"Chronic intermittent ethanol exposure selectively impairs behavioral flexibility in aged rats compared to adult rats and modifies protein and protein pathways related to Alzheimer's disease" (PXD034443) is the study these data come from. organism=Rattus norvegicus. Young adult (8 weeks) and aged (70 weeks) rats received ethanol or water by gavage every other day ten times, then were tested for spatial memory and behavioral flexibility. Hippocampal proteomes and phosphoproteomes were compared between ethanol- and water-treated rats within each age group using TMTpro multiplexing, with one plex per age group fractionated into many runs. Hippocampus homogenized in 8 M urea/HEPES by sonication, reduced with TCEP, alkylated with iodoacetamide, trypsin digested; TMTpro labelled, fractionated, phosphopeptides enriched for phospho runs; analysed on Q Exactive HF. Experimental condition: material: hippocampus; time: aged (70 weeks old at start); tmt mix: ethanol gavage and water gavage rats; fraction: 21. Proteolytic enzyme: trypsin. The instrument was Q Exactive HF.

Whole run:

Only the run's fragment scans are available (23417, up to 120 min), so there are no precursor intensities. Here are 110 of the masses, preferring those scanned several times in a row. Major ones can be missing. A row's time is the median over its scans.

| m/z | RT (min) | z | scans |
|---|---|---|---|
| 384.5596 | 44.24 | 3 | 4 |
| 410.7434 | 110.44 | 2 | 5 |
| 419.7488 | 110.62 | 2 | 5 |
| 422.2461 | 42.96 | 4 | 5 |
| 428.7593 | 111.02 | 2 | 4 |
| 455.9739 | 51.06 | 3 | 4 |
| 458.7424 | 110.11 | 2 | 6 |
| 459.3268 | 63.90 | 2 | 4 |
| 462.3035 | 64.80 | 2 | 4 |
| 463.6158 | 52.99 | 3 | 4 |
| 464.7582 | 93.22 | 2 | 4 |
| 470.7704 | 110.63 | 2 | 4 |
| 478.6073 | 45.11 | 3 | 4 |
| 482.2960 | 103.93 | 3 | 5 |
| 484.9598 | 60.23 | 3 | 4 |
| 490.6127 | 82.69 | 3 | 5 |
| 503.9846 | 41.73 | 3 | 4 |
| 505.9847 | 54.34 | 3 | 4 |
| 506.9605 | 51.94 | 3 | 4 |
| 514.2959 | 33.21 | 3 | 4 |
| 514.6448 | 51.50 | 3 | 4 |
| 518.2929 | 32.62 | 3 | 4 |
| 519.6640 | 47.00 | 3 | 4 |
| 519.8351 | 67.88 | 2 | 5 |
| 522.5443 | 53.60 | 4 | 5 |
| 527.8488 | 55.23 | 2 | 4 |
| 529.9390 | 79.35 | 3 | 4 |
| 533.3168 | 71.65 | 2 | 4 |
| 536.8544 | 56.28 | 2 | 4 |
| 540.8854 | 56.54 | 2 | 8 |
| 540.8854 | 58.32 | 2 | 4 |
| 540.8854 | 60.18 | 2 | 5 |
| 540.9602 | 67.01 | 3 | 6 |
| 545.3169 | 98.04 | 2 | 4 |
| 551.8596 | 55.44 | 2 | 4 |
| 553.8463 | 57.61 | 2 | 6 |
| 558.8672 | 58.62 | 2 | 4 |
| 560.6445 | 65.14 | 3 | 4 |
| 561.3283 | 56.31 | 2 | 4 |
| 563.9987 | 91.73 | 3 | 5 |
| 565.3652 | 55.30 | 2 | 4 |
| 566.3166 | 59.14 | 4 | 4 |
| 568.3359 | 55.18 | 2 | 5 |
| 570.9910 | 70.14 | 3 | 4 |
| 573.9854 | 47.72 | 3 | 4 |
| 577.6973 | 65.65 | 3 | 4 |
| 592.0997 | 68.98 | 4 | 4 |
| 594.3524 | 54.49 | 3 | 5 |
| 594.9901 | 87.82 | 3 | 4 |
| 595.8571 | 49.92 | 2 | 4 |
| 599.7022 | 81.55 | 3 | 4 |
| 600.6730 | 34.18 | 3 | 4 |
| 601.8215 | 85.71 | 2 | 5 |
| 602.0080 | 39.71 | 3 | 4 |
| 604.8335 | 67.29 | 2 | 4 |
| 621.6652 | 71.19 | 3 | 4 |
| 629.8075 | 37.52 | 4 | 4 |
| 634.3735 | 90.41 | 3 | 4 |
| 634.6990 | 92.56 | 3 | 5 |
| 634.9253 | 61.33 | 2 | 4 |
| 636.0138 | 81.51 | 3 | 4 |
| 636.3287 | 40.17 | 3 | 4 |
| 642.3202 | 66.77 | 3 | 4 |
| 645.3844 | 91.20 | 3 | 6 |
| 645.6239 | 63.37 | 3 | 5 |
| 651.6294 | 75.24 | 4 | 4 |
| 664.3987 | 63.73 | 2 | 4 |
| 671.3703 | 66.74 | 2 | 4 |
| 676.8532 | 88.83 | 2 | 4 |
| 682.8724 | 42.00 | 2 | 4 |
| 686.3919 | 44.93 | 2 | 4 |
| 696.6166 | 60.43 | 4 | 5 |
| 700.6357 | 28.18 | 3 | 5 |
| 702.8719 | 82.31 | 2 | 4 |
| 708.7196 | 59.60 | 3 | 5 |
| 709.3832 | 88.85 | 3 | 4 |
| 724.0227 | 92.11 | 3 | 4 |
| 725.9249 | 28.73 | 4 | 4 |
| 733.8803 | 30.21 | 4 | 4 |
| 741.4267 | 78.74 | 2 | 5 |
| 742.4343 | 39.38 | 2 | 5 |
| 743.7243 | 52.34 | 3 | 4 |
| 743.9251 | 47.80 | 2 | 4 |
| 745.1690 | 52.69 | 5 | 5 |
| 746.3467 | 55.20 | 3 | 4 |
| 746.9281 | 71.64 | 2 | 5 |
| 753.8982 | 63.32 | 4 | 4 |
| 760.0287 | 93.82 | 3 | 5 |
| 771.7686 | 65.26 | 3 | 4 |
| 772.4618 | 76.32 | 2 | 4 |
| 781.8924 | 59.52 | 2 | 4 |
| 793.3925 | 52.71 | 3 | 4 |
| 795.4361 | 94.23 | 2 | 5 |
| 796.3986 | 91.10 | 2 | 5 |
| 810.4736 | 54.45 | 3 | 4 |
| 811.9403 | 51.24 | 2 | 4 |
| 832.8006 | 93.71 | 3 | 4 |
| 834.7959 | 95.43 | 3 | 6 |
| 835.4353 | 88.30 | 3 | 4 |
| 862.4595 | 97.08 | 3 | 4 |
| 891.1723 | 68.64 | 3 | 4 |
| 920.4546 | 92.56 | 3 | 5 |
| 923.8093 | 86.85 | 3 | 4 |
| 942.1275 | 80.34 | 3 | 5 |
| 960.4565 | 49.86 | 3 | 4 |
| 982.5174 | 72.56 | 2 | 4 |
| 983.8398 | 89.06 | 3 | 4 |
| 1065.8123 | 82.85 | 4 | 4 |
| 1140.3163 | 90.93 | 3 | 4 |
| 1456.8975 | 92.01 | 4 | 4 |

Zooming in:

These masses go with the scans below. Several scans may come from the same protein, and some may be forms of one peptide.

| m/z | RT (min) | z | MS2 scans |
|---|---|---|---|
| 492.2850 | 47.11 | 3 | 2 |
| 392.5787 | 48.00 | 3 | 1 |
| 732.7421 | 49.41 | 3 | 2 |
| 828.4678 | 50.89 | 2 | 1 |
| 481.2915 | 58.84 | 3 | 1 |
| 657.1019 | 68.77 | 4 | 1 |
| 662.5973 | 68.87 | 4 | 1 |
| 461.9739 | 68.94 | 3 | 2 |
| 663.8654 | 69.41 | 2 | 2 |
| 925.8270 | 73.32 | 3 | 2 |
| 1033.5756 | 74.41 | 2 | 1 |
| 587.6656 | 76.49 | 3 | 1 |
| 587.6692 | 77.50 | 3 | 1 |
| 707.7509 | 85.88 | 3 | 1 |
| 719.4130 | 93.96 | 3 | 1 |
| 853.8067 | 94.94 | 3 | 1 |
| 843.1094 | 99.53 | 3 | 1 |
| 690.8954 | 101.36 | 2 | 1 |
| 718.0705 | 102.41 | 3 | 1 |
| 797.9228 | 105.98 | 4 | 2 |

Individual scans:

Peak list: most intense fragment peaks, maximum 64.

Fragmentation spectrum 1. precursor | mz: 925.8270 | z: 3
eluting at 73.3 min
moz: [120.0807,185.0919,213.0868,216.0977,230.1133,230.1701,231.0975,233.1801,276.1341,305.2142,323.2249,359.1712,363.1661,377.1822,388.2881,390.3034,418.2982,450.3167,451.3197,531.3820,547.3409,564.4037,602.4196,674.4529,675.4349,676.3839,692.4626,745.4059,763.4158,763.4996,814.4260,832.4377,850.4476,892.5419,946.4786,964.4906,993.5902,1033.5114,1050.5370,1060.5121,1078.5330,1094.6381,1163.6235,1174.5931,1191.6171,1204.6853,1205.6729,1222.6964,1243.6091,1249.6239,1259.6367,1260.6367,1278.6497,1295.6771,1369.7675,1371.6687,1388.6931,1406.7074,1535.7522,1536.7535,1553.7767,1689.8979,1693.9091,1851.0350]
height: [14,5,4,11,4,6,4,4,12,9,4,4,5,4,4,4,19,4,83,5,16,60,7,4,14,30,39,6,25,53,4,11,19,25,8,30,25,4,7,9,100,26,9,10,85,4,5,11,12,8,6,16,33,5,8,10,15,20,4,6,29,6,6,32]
Interpretation: (+304.21)-LEESSNNLSQFQTTEAQLK(+304.21)
Conf.: very high, 99%
Ion assignments: y1 (451.32); y2 (564.40); y3 (692.46); y4 (763.50); y5 (892.54); y6 (993.59); y7 (1094.64); y8 (1222.70); y9 (1369.77); b1 (418.30); b2 (547.34); b3 (676.38); b4 (763.42); b5 (850.45); b6 (964.49); b7 (1078.53); b8 (1191.62); b9 (1278.65); b10 (1406.71); b11 (1553.78); y3-H2O (674.45); y3-NH3 (675.43); y8-H2O (1204.69); y8-NH3 (1205.67); b4-H2O (745.41); b5-H2O (832.44); b6-H2O (946.48); b8-NH3 (1174.59); b9-H2O (1260.64); b10-H2O (1388.69); b11-H2O (1535.75); b11-NH3 (1536.75); a1 (390.30); a7 (1050.54); a8 (1163.62); TE-H2O internal (213.09); SQ internal (216.10); QT internal (230.11); TE internal (231.10); QF internal (276.13); FQT-H2O internal (359.17); SQF internal (363.17); FQT internal (377.18); Imm-F (120.08); intact tag (305.21)

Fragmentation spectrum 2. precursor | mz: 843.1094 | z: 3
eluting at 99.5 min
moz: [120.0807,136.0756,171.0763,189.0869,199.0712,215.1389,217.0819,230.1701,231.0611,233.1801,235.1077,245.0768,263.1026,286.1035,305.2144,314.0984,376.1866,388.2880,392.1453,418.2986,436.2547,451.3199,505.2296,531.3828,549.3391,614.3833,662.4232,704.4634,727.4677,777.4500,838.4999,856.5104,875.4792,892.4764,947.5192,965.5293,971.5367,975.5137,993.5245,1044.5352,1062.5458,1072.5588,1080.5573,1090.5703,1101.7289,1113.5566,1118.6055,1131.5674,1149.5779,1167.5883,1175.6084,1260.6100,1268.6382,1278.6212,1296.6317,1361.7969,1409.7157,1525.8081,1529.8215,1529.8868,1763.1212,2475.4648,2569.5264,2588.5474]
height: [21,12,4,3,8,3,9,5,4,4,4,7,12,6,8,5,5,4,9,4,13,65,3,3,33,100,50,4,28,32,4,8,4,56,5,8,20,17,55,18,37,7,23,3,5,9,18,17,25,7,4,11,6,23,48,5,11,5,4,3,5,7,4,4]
Interpretation: (+304.21)-MLIDDTSSEIFDELYK(+304.21)
Conf.: very high, 99%
Ion assignments: y1 (451.32); y2 (614.38); y3 (727.47); y4 (856.51); y5 (971.54); y6 (1118.61); b1 (436.25); b2 (549.34); b3 (662.42); b4 (777.45); b5 (892.48); b6 (993.52); b7 (1080.56); b8 (1167.59); b9 (1296.63); b10 (1409.72); y4-H2O (838.50); b6-H2O (975.51); b7-H2O (1062.55); b8-H2O (1149.58); b9-H2O (1278.62); a6 (965.53); a9 (1268.64); TS-H2O internal (171.08); TS internal (189.09); DT-H2O internal (199.07); DT internal (217.08); DD internal (231.06); FD-CO internal (235.11); DE internal (245.08); FD internal (263.10); IFD internal (376.19); FDE internal (392.15); EIFD internal (505.23); Imm-F (120.08); Imm-Y (136.08); intact tag (305.21)

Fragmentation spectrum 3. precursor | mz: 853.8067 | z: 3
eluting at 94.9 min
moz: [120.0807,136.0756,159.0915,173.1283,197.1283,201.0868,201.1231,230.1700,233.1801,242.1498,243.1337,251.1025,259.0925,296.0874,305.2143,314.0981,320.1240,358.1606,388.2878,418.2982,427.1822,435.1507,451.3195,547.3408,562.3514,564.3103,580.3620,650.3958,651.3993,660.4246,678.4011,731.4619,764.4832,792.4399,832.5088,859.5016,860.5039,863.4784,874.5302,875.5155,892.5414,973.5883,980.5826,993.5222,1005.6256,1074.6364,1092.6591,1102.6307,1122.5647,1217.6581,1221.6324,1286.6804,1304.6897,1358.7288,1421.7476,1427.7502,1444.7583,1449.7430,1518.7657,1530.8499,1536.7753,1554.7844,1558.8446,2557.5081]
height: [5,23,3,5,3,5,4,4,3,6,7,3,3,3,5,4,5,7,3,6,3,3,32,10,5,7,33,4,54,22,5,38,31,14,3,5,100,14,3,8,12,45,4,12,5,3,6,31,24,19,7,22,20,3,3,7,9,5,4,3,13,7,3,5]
Interpretation: (+304.21)-LELAELEDSYSLQLAEK(+304.21)
Conf.: very high, 99%
Ion assignments: y1 (451.32); y2 (580.36); y3 (651.40); y4 (764.48); y5 (892.54); y6 (1005.63); y7 (1092.66); b1 (418.30); b2 (547.34); b3 (660.42); b4 (731.46); b5 (860.50); b6 (973.59); b7 (1102.63); b8 (1217.66); b9 (1304.69); b11 (1554.78); y2-H2O (562.35); y5-H2O (874.53); y5-NH3 (875.52); b9-H2O (1286.68); b10-H2O (1449.74); b11-H2O (1536.78); a5 (832.51); a7 (1074.64); SL-CO internal (173.13); AE internal (201.09); SL internal (201.12); LQ internal (242.15); EL internal (243.13); SY internal (251.10); LED internal (358.16); Imm-Y (136.08); intact tag (305.21)

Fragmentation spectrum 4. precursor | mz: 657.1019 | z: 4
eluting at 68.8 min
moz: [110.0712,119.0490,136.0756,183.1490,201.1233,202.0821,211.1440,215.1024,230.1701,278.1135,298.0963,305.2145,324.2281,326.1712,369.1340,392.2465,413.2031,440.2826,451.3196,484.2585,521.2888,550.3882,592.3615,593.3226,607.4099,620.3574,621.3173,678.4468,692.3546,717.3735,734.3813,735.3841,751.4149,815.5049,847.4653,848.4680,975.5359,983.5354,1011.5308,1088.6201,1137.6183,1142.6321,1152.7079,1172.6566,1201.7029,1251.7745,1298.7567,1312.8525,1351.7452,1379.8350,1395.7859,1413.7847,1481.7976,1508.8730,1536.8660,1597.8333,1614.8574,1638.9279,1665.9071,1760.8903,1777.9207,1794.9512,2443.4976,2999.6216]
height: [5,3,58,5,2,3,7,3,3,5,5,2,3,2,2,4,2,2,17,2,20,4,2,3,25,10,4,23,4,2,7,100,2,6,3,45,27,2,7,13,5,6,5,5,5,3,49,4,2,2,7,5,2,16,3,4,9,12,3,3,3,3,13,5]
Interpretation: (+304.21)-SEVDLYNSDPLIC(+57.02)HAGVK(+304.21)
Conf.: very high, 99%
Ion assignments: y1 (451.32); y2 (550.39); y3 (607.41); y4 (678.45); y5 (815.50); y6 (975.54); y7 (1088.62); y8 (1201.70); y9 (1298.76); y10 (1413.78); y12 (1614.86); y13 (1777.92); b1 (392.25); b2 (521.29); b3 (620.36); b4 (735.38); b5 (848.47); b6 (1011.53); y12-NH3 (1597.83); y13-NH3 (1760.89); b4-H2O (717.37); a3 (592.36); a6 (983.54); PL-CO internal (183.15); NS internal (202.08); PL internal (211.14); VD internal (215.10); YN internal (278.11); C(+57.02)H internal (298.10); PLI internal (324.23); DPL internal (326.17); C(+57.02)HA internal (369.13); SDPL internal (413.20); PLIC(+57.02) internal (484.26); PLIC(+57.02)H internal (621.32); PLIC(+57.02)HA internal (692.35); Imm-H (110.07); Imm-Y (136.08); intact tag (305.21)

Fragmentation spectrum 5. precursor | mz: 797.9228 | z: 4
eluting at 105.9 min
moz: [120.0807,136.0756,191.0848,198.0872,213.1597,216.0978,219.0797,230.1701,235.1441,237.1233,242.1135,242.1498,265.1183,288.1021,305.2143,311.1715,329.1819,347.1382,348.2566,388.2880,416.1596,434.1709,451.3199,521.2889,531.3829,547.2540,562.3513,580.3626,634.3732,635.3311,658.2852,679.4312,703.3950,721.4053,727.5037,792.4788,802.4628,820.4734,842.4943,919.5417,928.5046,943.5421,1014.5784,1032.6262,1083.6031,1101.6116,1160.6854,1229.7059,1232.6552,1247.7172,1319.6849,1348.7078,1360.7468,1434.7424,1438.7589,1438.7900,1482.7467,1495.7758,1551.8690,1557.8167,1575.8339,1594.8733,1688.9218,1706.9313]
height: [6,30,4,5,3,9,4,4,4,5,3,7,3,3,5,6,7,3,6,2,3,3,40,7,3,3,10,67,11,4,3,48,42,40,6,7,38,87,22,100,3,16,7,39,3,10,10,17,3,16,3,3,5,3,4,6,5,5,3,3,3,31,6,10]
Interpretation: (+304.21)-SELSVVLQSMSQIYSMSATYVEK(+304.21)
Conf.: very high, 99%
Ion assignments: y1 (451.32); y2 (580.36); y3 (679.43); y4 (842.49); y5 (943.54); y6 (1014.58); y7 (1101.61); y8 (1232.66); y9 (1319.68); y10 (1482.75); b2 (521.29); b3 (634.37); b4 (721.41); b5 (820.47); b6 (919.54); b7 (1032.63); b8 (1160.69); b9 (1247.72); b13 (1706.93); y2-H2O (562.35); y7-H2O (1083.60); b4-H2O (703.40); b5-H2O (802.46); b9-H2O (1229.71); b10-H2O (1360.75); b12-H2O (1575.83); b13-H2O (1688.92); a5 (792.48); SM-CO internal (191.08); QS-H2O internal (198.09); VL internal (213.16); QS internal (216.10); SM internal (219.08); TY-CO internal (237.12); LQ internal (242.15); TY internal (265.12); LQS-H2O internal (311.17); LQS internal (329.18); QSM internal (347.14); QSMS internal (434.17); Imm-Y (136.08); intact tag (305.21)

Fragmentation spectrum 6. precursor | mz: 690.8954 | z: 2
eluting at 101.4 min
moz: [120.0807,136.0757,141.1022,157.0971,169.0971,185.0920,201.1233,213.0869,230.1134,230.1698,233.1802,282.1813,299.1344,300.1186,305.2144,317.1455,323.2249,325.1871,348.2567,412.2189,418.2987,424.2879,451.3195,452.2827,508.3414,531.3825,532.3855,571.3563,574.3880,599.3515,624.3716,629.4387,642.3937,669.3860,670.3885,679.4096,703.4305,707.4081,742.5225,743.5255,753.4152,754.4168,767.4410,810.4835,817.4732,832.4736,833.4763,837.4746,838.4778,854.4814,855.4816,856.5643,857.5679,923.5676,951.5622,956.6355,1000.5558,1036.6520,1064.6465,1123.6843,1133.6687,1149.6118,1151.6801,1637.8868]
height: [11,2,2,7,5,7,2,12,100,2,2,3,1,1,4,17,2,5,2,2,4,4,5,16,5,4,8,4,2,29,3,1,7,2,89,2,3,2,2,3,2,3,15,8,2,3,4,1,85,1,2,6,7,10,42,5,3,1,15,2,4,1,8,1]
Interpretation: (+304.21)-FFAPAILSPN
Conf.: very high, 99%
Ion assignments: y2 (230.11); y3 (317.15); b1 (452.28); b2 (599.35); b3 (670.39); b4 (767.44); b5 (838.48); b6 (951.56); b7 (1064.65); b8 (1151.68); y2-NH3 (213.09); y3-H2O (299.13); y3-NH3 (300.12); y4-H2O (412.22); b8-H2O (1133.67); a1 (424.29); a2 (571.36); a3 (642.39); a5 (810.48); a6 (923.57); a7 (1036.65); a8 (1123.68); AP-CO internal (141.10); SP-CO internal (157.10); AP internal (169.10); SP internal (185.09); LS internal (201.12); PAI internal (282.18); Imm-F (120.08); intact tag (305.21)

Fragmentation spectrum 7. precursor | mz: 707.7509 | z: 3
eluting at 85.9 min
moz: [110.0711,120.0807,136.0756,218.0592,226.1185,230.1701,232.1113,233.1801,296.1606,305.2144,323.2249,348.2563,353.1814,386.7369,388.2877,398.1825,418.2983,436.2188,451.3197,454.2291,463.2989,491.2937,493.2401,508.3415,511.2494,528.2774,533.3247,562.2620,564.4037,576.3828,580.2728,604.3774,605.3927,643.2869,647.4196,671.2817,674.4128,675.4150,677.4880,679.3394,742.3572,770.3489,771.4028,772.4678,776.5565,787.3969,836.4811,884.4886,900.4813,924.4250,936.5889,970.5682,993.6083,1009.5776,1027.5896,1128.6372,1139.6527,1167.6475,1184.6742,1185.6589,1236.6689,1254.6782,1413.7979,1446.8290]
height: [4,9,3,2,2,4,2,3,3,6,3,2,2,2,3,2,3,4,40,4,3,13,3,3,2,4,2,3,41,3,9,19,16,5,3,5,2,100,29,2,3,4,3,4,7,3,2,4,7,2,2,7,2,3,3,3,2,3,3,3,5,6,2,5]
Interpretation: (+304.21)-WIAPPTGTGC(+57.02)VILK(+304.21)
Conf.: very high, 99%
Ion assignments: y1 (451.32); y2 (564.40); y3 (677.49); y4 (776.56); y5 (936.59); y6 (993.61); y11 (1446.83); b1 (491.29); b2 (604.38); b3 (675.42); b4 (772.47); b6 (970.57); b7 (1027.59); b8 (1128.64); b9 (1185.66); b7-H2O (1009.58); b9-H2O (1167.65); a1 (463.30); a2 (576.38); a3 (647.42); GC(+57.02) internal (218.06); PPT internal (296.16); PPTG internal (353.18); PPTGT internal (454.23); PPTGTG internal (511.25); intact tag (305.21)

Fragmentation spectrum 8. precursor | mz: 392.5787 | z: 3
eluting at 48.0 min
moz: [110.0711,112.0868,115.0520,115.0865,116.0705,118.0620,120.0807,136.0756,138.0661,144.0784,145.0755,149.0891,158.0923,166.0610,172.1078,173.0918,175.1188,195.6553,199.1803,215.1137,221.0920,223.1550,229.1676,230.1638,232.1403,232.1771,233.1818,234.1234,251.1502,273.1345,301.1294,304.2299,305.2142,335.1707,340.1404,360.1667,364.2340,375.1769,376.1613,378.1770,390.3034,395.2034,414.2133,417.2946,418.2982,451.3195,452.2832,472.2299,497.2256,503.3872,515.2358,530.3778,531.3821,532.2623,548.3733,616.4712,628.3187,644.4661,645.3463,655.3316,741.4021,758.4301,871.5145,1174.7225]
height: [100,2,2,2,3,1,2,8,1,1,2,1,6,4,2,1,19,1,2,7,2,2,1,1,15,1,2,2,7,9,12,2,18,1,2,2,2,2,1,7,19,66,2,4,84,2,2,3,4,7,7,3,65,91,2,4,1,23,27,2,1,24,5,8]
Interpretation: (+304.21)-LLLHYGR
Conf.: very high, 99%
Ion assignments: y1 (175.12); y2 (232.14); y3 (395.20); y4 (532.26); y5 (645.35); y6 (758.43); b1 (418.30); b2 (531.38); b3 (644.47); y1-NH3 (158.09); y2-NH3 (215.11); y3-NH3 (378.18); y4-NH3 (515.24); y5-NH3 (628.32); y6-NH3 (741.40); a1 (390.30); a2 (503.39); a3 (616.47); YG internal (221.09); LH-CO internal (223.16); LH internal (251.15); HY-CO internal (273.13); HY internal (301.13); LLH internal (364.23); LHY internal (414.21); Imm-H (110.07); Imm-R-NH3 (112.09); Imm-Y (136.08); intact tag (305.21)

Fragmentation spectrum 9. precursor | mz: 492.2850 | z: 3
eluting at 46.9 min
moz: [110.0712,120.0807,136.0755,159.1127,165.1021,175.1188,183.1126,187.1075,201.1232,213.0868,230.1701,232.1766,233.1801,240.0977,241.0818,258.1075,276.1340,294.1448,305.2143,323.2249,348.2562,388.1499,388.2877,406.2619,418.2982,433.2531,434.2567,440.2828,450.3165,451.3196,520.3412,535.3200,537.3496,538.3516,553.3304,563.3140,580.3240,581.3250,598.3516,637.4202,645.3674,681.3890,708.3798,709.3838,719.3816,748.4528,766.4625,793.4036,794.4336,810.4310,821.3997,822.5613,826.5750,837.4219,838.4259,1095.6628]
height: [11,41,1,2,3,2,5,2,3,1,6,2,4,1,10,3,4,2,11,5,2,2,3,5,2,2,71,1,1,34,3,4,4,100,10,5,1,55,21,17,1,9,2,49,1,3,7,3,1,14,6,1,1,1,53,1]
Interpretation: (+304.21)-EFQEVSK(+304.21)
Conf.: very high, 99%
Ion assignments: y1 (451.32); y2 (538.35); y3 (637.42); y4 (766.46); b1 (434.26); b2 (581.33); b3 (709.38); b4 (838.43); y2-H2O (520.34); y4-H2O (748.45); b2-H2O (563.31); b4-NH3 (821.40); a1 (406.26); a2 (553.33); a3 (681.39); a4 (810.43); VS-CO internal (159.11); VS internal (187.11); QE-H2O internal (240.10); QE internal (258.11); FQ internal (276.13); Imm-F (120.08); intact tag (305.21)

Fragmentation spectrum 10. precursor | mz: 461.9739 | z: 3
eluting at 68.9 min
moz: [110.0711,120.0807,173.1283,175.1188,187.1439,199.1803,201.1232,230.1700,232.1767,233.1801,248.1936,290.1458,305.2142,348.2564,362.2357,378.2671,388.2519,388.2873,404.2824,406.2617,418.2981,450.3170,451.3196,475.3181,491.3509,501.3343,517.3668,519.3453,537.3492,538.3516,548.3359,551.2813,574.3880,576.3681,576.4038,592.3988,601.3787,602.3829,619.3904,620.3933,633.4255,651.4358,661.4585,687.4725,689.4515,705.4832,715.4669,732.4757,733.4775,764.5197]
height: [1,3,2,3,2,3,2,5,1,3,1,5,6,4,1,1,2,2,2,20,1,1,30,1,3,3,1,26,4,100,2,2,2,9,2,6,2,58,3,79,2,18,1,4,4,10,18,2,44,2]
Interpretation: (+304.21)-TLTLISK(+304.21)
Conf.: high, 90%
Competing matches: (+304.21)-TLTLLSK(+304.21), very low, 10%
The sequence fits with Ile and with Leu.
Ion assignments (top candidate): y1 (451.32); y2 (538.35); y3 (651.44); y4 (764.52); b1 (406.26); b2 (519.35); b3 (620.39); b4 (733.48); y3-H2O (633.43); b2-H2O (501.33); b3-H2O (602.38); b4-H2O (715.47); a1 (378.27); a2 (491.35); a3 (592.40); a4 (705.48); IS-CO internal (173.13); IS internal (201.12); intact tag (305.21)

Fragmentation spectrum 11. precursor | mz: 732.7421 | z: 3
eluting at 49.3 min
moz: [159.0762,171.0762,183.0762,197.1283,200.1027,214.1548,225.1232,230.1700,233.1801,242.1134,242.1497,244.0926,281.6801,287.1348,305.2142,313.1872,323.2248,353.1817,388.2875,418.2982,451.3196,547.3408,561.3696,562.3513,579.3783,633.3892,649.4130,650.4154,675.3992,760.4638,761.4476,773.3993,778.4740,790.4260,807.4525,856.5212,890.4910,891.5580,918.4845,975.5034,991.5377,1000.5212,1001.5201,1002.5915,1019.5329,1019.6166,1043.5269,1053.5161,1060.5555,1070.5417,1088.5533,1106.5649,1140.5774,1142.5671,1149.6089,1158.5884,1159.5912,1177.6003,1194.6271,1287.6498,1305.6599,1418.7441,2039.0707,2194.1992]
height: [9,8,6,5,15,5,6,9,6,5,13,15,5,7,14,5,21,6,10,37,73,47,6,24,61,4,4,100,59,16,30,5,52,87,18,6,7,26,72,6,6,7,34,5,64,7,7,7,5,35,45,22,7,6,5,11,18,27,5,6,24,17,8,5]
Interpretation: (+304.21)-LEQDQTSAQLQAQK(+304.21)
Conf.: very high, 99%
Ion assignments: y1 (451.32); y2 (579.38); y3 (650.42); y4 (778.47); y5 (891.56); y6 (1019.62); b1 (418.30); b2 (547.34); b3 (675.40); b4 (790.43); b5 (918.48); b6 (1019.53); b7 (1106.56); b8 (1177.60); b9 (1305.66); b10 (1418.74); y2-H2O (561.37); y2-NH3 (562.35); y2-NH3^2+ (281.68); y3-NH3 (633.39); y4-H2O (760.46); y4-NH3 (761.45); y6-NH3 (1002.59); b4-NH3 (773.40); b6-H2O (1001.52); b7-H2O (1088.55); b8-H2O (1159.59); b9-H2O (1287.65); a5 (890.49); a6 (991.54); a8 (1149.61); SA internal (159.08); AQ internal (200.10); QL-CO internal (214.15); QL internal (242.15); QD internal (244.09); SAQ internal (287.13); AQL internal (313.19); intact tag (305.21)

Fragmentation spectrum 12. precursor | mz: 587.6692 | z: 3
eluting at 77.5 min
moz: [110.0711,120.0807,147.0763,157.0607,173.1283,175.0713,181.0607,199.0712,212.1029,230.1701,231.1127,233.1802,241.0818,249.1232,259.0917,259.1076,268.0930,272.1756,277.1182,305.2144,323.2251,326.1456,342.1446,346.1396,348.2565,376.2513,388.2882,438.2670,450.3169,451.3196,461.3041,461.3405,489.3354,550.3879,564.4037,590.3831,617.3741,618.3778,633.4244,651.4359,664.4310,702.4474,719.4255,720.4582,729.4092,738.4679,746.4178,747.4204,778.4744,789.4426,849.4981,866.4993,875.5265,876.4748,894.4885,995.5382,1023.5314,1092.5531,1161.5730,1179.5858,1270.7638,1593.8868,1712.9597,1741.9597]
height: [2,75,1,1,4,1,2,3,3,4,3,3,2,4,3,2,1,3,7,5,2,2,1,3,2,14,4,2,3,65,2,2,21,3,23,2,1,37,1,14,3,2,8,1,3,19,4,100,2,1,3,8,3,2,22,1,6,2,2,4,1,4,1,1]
Interpretation: (+304.21)-AIEEFESSLK(+304.21)
Conf.: very high, 99%
Ion assignments: y1 (451.32); y2 (564.40); y3 (651.44); y4 (738.47); b1 (376.25); b2 (489.34); b3 (618.38); b4 (747.42); b5 (894.49); b6 (1023.53); y3-H2O (633.42); y4-H2O (720.46); y5-H2O (849.50); b4-H2O (729.41); b5-H2O (876.47); b7-H2O (1092.55); b8-H2O (1179.59); a1 (348.26); a2 (461.34); a3 (590.38); a4 (719.43); a5 (866.50); a6 (995.54); SS-CO internal (147.08); SS-H2O internal (157.06); SS internal (175.07); EE-H2O internal (241.08); EF-CO internal (249.12); EE internal (259.09); EF-H2O internal (259.11); EF internal (277.12); Imm-F (120.08); intact tag (305.21)

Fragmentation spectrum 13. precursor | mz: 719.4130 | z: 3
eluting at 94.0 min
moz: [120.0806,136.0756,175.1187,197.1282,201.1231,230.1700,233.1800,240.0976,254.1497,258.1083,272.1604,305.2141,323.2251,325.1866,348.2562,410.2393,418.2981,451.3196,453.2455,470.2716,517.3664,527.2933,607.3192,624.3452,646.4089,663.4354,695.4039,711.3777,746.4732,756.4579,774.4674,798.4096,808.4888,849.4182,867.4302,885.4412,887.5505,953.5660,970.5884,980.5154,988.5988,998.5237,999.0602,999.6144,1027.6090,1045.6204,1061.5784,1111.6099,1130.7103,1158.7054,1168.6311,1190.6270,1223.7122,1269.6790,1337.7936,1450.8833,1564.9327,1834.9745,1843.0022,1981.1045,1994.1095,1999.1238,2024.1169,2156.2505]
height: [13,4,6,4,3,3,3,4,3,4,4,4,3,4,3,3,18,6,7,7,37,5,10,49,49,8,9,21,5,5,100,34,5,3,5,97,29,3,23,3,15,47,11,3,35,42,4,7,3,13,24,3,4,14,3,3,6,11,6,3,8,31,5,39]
Interpretation: (+304.21)-LVEQLTGLISSSPGPPTR
Conf.: very high, 99%
Ion assignments: y1 (175.12); y4 (470.27); y5 (527.29); y6 (624.35); y7 (711.38); y8 (798.41); y9 (885.44); y10 (998.52); y11 (1111.61); y12 (1168.63); y13 (1269.68); b1 (418.30); b2 (517.37); b3 (646.41); b4 (774.47); b5 (887.55); b6 (988.60); b7 (1045.62); b8 (1158.71); y4-NH3 (453.25); y6-NH3 (607.32); y9-H2O (867.43); y10-H2O (980.52); b4-H2O (756.46); b6-H2O (970.59); b7-H2O (1027.61); a4 (746.47); a8 (1130.71); IS internal (201.12); EQ-H2O internal (240.10); LTG-H2O internal (254.15); EQ internal (258.11); LTG internal (272.16); intact tag (305.21)

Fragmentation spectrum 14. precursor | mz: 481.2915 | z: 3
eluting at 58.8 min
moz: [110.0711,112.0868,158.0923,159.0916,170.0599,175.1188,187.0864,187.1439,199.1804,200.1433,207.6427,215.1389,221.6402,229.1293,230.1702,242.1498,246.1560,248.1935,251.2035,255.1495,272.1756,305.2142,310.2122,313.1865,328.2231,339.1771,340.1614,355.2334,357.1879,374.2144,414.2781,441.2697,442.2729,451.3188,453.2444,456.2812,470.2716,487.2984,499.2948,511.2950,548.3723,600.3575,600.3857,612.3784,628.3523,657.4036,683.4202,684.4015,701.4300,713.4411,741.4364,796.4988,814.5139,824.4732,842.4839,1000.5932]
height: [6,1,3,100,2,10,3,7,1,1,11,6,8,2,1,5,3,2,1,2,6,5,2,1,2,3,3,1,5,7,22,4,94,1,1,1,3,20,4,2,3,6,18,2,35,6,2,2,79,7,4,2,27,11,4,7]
Interpretation: (+304.21)-HWITIIQAR
Conf.: very high, 99%
Ion assignments: y1 (175.12); y2 (246.16); y3 (374.21); y4 (487.30); y5 (600.39); y6 (701.43); y7 (814.51); y7^3+ (272.18); y8 (1000.59); b1 (442.27); b1^2+ (221.64); b2 (628.35); b3 (741.44); b4 (842.48); y1-NH3 (158.09); y2-NH3 (229.13); y3-NH3 (357.19); y4-NH3 (470.27); y6-H2O (683.42); y6-NH3 (684.40); y7-H2O (796.50); b4-H2O (824.47); a1 (414.28); a2 (600.36); a3 (713.44); IT-CO internal (187.14); IT internal (215.14); IQ internal (242.15); ITI-H2O internal (310.21); IQA internal (313.19); ITI internal (328.22); IIQ internal (355.23); TIIQ internal (456.28); Imm-H (110.07); Imm-R-NH3 (112.09); Imm-W (159.09); intact tag (305.21)

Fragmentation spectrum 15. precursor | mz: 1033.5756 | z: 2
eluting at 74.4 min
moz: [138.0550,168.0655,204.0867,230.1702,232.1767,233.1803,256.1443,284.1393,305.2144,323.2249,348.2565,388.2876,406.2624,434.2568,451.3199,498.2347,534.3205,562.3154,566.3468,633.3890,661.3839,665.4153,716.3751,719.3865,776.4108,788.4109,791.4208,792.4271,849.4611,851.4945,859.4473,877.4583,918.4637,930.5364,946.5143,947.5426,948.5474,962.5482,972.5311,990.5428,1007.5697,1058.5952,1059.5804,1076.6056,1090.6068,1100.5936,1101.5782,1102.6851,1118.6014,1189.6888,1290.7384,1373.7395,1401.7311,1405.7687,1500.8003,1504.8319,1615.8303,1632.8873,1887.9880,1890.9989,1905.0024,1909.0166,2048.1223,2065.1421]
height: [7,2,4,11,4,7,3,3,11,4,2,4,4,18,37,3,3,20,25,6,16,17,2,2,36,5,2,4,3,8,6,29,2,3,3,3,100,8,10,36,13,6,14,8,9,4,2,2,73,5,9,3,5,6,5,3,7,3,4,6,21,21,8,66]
Interpretation: (+304.21)-EQVDTLQPWVDK(+304.21)
Conf.: very high, 99%
Ion assignments: y1 (451.32); y2 (566.35); y3 (665.42); y4 (851.49); y5 (948.55); y6 (1076.61); y7 (1189.69); y8 (1290.74); y9 (1405.77); y10 (1504.83); y11 (1632.89); b1 (434.26); b2 (562.32); b3 (661.38); b4 (776.41); b5 (877.46); b6 (990.54); b7 (1118.60); b9 (1401.73); b10 (1500.80); b11 (1615.83); y5-H2O (930.54); y6-H2O (1058.60); y6-NH3 (1059.58); b5-H2O (859.45); b6-H2O (972.53); b7-H2O (1100.59); b7-NH3 (1101.58); a1 (406.26); a2 (534.32); a3 (633.39); a5 (849.46); a6 (962.55); a7 (1090.61); a9 (1373.74); PW-CO internal (256.14); PW internal (284.14); PWVD internal (498.23); intact tag (305.21)

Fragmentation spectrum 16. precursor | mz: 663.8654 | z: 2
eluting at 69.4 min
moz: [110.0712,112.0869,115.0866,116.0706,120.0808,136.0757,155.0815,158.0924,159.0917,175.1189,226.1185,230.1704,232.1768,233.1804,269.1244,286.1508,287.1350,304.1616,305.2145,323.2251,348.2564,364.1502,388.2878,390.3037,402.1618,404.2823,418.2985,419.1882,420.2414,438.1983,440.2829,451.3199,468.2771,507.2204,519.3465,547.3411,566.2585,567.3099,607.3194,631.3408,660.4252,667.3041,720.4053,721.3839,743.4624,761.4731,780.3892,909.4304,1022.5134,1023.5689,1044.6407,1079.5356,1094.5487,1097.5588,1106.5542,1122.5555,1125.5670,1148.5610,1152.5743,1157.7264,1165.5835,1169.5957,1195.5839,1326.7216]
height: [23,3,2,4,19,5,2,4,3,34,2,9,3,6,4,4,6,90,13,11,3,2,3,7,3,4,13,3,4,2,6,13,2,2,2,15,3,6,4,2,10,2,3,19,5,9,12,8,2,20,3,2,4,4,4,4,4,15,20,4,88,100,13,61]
Interpretation: (+304.21)-IELTFDER
Conf.: very high, 99%
Ion assignments: y1 (175.12); y2 (304.16); y3 (419.19); y4 (566.26); y5 (667.30); y6 (780.39); y7 (909.43); b1 (418.30); b2 (547.34); b3 (660.43); b4 (761.47); b6 (1023.57); y1-NH3 (158.09); y2-H2O (286.15); y2-NH3 (287.14); y3-NH3 (402.16); b4-H2O (743.46); a1 (390.30); a2 (519.35); precursor (1326.72); TFD internal (364.15); Imm-R-NH3 (112.09); Imm-F (120.08); intact tag (305.21)

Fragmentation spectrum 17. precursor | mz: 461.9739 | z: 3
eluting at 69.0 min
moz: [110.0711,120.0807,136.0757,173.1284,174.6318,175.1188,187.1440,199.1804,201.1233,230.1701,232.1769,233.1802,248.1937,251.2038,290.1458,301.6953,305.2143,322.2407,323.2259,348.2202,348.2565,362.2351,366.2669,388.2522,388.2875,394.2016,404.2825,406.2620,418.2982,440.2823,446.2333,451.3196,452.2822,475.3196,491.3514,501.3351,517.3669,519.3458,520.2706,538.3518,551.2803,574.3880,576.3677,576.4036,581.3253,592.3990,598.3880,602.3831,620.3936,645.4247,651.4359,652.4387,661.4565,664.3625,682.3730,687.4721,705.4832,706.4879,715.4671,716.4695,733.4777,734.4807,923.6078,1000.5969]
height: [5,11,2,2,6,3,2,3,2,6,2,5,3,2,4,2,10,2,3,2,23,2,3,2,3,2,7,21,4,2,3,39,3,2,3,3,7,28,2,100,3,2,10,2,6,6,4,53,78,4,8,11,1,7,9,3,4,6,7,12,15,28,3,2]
The same precursor as scan 10 and at about the same time. The peaks in common include that scan's b1, b2, b3, b4, y1, y2 and y3.
Interpretation: (+304.21)-TLTLISK(+304.21)
Conf.: high, 90%
Competing matches: (+304.21)-TLTLLSK(+304.21), very low, 10%
The sequence fits with Ile and with Leu.
Ion assignments (top candidate): y1 (451.32); y2 (538.35); y3 (651.44); b1 (406.26); b2 (519.35); b3 (620.39); b4 (733.48); b2-H2O (501.34); b3-H2O (602.38); b4-H2O (715.47); a2 (491.35); a3 (592.40); a4 (705.48); IS-CO internal (173.13); IS internal (201.12); intact tag (305.21)

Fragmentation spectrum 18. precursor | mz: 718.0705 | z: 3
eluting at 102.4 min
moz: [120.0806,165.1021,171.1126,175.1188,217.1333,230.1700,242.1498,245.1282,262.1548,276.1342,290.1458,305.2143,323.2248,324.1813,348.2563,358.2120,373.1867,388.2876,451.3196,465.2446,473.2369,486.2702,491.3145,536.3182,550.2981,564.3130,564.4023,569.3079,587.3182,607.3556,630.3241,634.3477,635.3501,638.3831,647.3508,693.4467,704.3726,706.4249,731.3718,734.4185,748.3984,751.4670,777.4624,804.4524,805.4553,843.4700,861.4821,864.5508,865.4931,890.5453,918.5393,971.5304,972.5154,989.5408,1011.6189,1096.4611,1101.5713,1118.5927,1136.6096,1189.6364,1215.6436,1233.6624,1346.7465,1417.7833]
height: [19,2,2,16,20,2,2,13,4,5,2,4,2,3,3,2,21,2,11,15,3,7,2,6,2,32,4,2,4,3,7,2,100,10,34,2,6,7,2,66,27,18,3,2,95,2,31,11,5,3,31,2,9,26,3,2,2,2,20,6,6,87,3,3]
Interpretation: (+304.21)-C(+57.02)VAVALPFQLTPFLDR selected as M+1
Conf.: very high, 99%
Ion assignments: y1 (175.12); y2 (290.15); y4 (550.30); y5 (647.35); y5^2+ (324.18); y6 (748.40); y7 (861.48); y8 (989.54); y9 (1136.61); y10 (1233.66); y11 (1346.75); y12 (1417.78); b1 (465.24); b2 (564.31); b3 (635.35); b4 (734.42); b5 (805.46); b6 (918.54); y5-NH3 (630.32); y6-NH3 (731.37); y7-H2O (843.47); y8-H2O (971.53); y8-NH3 (972.52); y8-H2O^2+ (486.27); y9-H2O (1118.59); y10-H2O (1215.64); a2 (536.32); a3 (607.36); a4 (706.42); a5 (777.46); a6 (890.55); VA internal (171.11); PF-CO internal (217.13); QL internal (242.15); PF internal (245.13); FQ internal (276.13); LPF internal (358.21); PFQ internal (373.19); PFLD internal (473.24); PFQLT internal (587.32); Imm-F (120.08); intact tag (305.21)

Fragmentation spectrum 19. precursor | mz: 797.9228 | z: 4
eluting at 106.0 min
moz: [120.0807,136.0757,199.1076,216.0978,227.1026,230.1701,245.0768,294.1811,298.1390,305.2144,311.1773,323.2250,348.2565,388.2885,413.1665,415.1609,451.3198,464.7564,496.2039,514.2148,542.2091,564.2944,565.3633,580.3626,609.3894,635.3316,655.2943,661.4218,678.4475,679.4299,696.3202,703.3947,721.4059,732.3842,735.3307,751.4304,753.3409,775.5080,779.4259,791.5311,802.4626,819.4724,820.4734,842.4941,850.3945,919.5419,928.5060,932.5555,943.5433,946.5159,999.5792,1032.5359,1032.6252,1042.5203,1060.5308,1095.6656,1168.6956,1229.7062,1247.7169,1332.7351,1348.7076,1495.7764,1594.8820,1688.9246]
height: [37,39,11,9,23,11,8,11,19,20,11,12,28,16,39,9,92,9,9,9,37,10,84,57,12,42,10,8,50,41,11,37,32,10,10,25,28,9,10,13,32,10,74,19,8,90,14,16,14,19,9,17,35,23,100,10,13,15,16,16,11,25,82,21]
Same precursor as scan 5 and at about the same time. Shared peaks include that scan's b6, b7, b9, y1, y2, y3, y4 and y5.
Interpretation: (+304.21)-SELSVVLQSMSQIYSMSATYVEK(+304.21)
Conf.: high, 90%
Ion assignments: y1 (451.32); y2 (580.36); y3 (679.43); y4 (842.49); y5 (943.54); b4 (721.41); b5 (820.47); b6 (919.54); b7 (1032.63); b9 (1247.72); y3-H2O (661.42); b4-H2O (703.39); b5-H2O (802.46); b9-H2O (1229.71); b13-H2O (1688.92); Imm-Y (136.08); intact tag (305.21)

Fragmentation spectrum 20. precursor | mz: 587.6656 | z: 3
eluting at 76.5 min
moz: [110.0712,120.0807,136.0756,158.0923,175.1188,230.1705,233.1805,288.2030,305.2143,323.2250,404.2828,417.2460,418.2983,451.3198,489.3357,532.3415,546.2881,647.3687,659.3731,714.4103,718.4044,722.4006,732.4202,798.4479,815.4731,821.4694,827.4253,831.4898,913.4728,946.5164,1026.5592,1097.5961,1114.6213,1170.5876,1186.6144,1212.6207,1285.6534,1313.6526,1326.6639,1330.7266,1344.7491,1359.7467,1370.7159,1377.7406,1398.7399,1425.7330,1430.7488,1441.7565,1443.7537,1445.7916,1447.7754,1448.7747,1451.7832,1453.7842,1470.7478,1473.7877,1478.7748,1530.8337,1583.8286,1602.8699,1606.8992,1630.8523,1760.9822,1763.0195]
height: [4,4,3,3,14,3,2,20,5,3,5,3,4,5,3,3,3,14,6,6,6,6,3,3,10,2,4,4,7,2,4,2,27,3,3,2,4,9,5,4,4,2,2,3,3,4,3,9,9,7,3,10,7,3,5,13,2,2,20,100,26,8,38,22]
Interpretation: (+304.21)-LNDALDRLEELR
Conf.: very high, 99%
Ion assignments: y1 (175.12); y2 (288.20); y3 (417.25); y4 (546.29); y5 (659.37); y6 (815.47); y9 (1114.62); b1 (418.30); b2 (532.34); b3 (647.37); b4 (718.40); b5 (831.49); b6 (946.52); b9 (1344.75); b10 (1473.79); y1-NH3 (158.09); y6-NH3 (798.45); y7-NH3 (913.47); y8-NH3 (1026.56); y9-NH3 (1097.60); y10-NH3 (1212.62); y11-NH3 (1326.66); a10 (1445.79); precursor (1760.98); intact tag (305.21)

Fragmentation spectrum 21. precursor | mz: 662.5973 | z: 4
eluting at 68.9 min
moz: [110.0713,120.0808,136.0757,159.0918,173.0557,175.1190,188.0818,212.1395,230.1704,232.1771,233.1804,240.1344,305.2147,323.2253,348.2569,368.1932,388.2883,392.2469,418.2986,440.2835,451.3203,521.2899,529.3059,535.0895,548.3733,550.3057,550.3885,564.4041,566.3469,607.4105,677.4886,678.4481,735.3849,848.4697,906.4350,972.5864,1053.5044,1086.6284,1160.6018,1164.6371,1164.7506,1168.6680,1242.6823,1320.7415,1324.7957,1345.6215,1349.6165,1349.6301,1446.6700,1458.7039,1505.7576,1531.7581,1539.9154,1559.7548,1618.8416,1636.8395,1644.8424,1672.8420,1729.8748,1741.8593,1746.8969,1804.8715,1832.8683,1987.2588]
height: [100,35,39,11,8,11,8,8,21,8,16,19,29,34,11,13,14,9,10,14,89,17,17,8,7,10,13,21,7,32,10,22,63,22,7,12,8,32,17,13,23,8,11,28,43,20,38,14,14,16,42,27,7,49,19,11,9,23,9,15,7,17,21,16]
Compared with scan 4, this peptide measures about 21.98 Da heavier. Recurring here: that scan's b1, b2, b4, b5, y1, y2, y3 and y4. Moved by the same mass: that scan's y12 to 1636.84.
Interpretation: (+304.21)-SEVDLYNSDPLIC(+57.02)HAGVK(+304.21) with a sodium ion in place of a proton (+21.982 Da); the site is not settled
Conf.: high, 90%
Ion assignments: y1 (451.32); y2 (550.39); y3 (607.41); y4 (678.45); y12 (1636.84); b1 (392.25); b2 (521.29); b4 (735.38); b5 (848.47); b9 (1349.62); b10 (1446.67); b11 (1559.75); b12 (1672.84); b13 (1832.87); y12-H2O (1618.84); a11 (1531.76); a12 (1644.84); a13 (1804.87); Imm-H (110.07); Imm-Y (136.08); intact tag (305.21)

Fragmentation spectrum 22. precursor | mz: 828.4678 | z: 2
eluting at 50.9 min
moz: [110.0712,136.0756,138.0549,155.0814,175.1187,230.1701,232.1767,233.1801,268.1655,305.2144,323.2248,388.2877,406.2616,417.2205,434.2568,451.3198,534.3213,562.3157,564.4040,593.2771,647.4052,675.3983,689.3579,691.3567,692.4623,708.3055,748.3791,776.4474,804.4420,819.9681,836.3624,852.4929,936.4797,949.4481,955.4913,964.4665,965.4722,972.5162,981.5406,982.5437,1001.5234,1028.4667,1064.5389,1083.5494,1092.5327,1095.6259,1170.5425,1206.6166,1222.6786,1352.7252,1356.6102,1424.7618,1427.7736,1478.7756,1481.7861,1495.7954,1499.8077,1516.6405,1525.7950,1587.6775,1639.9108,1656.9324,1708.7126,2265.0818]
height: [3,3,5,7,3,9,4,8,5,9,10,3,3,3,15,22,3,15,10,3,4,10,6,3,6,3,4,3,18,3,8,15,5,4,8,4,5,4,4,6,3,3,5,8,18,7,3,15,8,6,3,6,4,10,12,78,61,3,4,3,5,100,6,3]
Interpretation: (+304.21)-EQLEC(+57.02)QLK(+304.21)
Conf.: very high, 99%
Ion assignments: y1 (451.32); y2 (564.40); y3 (692.46); y4 (852.49); y5 (981.54); y7 (1222.68); b1 (434.26); b2 (562.32); b3 (675.40); b4 (804.44); b5 (964.47); b6 (1092.53); a1 (406.26); a2 (534.32); a3 (647.41); a4 (776.45); a5 (936.48); a6 (1064.54); intact tag (305.21)

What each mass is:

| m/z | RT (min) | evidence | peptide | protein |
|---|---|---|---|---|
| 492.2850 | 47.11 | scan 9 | (+304.21)-EFQEVSK(+304.21) | Dst |
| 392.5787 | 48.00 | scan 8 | (+304.21)-LLLHYGR | Rasa3 |
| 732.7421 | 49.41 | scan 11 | (+304.21)-LEQDQTSAQLQAQK(+304.21) | Dst |
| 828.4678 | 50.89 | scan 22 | (+304.21)-EQLEC(+57.02)QLK(+304.21) | Tax1bp1 |
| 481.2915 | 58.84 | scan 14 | (+304.21)-HWITIIQAR | Dst |
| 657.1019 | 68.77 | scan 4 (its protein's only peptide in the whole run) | (+304.21)-SEVDLYNSDPLIC(+57.02)HAGVK(+304.21) | Mgll (rests on one peptide) |
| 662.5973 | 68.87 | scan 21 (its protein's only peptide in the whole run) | (+304.21)-SEVDLYNSDPLIC(+57.02)HAGVK(+304.21) with a sodium ion in place of a proton (+21.982 Da) (unlocalised) | Mgll (rests on one peptide) |
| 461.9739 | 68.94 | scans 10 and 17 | (+304.21)-TLTLISK(+304.21) | Rasa3 (or a close relative) |
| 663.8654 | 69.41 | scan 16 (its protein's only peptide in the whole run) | (+304.21)-IELTFDER | Neto2 (rests on one peptide) |
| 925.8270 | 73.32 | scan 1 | (+304.21)-LEESSNNLSQFQTTEAQLK(+304.21) | Dst |
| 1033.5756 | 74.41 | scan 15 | (+304.21)-EQVDTLQPWVDK(+304.21) | Dst |
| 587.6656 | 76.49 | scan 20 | (+304.21)-LNDALDRLEELR | Dst |
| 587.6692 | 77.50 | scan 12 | (+304.21)-AIEEFESSLK(+304.21) | Dst |
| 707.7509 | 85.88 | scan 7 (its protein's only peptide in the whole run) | (+304.21)-WIAPPTGTGC(+57.02)VILK(+304.21) | Spon1 (rests on one peptide) |
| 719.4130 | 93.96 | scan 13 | (+304.21)-LVEQLTGLISSSPGPPTR | Heatr5b |
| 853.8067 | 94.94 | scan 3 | (+304.21)-LELAELEDSYSLQLAEK(+304.21) | Tax1bp1 |
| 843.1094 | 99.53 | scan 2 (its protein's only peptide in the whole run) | (+304.21)-MLIDDTSSEIFDELYK(+304.21) | Tnfaip8l3 (rests on one peptide) |
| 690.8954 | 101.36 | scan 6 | (+304.21)-FFAPAILSPN | Rasa3 |
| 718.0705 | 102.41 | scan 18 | (+304.21)-C(+57.02)VAVALPFQLTPFLDR selected as M+1 | Heatr5b |
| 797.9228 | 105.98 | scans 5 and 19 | (+304.21)-SELSVVLQSMSQIYSMSATYVEK(+304.21) | Dst |

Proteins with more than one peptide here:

- Scans 1, 5, 9, 11, 12, 14, 15, 19 and 20: 8 peptides of Dystonin (Dst, A0A8I5ZQD4). These scans cover residues 825-834, 1325-1347, 4713-4731, 5055-5066, 5159-5165, 5952-5965, 7096-7104 and 7259-7270 of its 7701 residues.
- Scans 3 and 22: 2 peptides of Tax1-binding protein 1 homolog (Tax1bp1, Q66HA4). These scans cover residues 267-274 and 579-595 of its 813 residues.
- Scans 6, 8, 10 and 17: 3 peptides of Ras GTPase-activating protein 3 (Rasa3, Q9QYJ2). These scans cover residues 341-347, 486-495 and 511-517 of its 834 residues. 1 of the peptides could also come from a close relative.
- Scans 13 and 18: 2 peptides of HEAT repeat containing 5B (Heatr5b, A0ABK0LGW6). These scans cover residues 60-77 and 479-494 of its 2078 residues.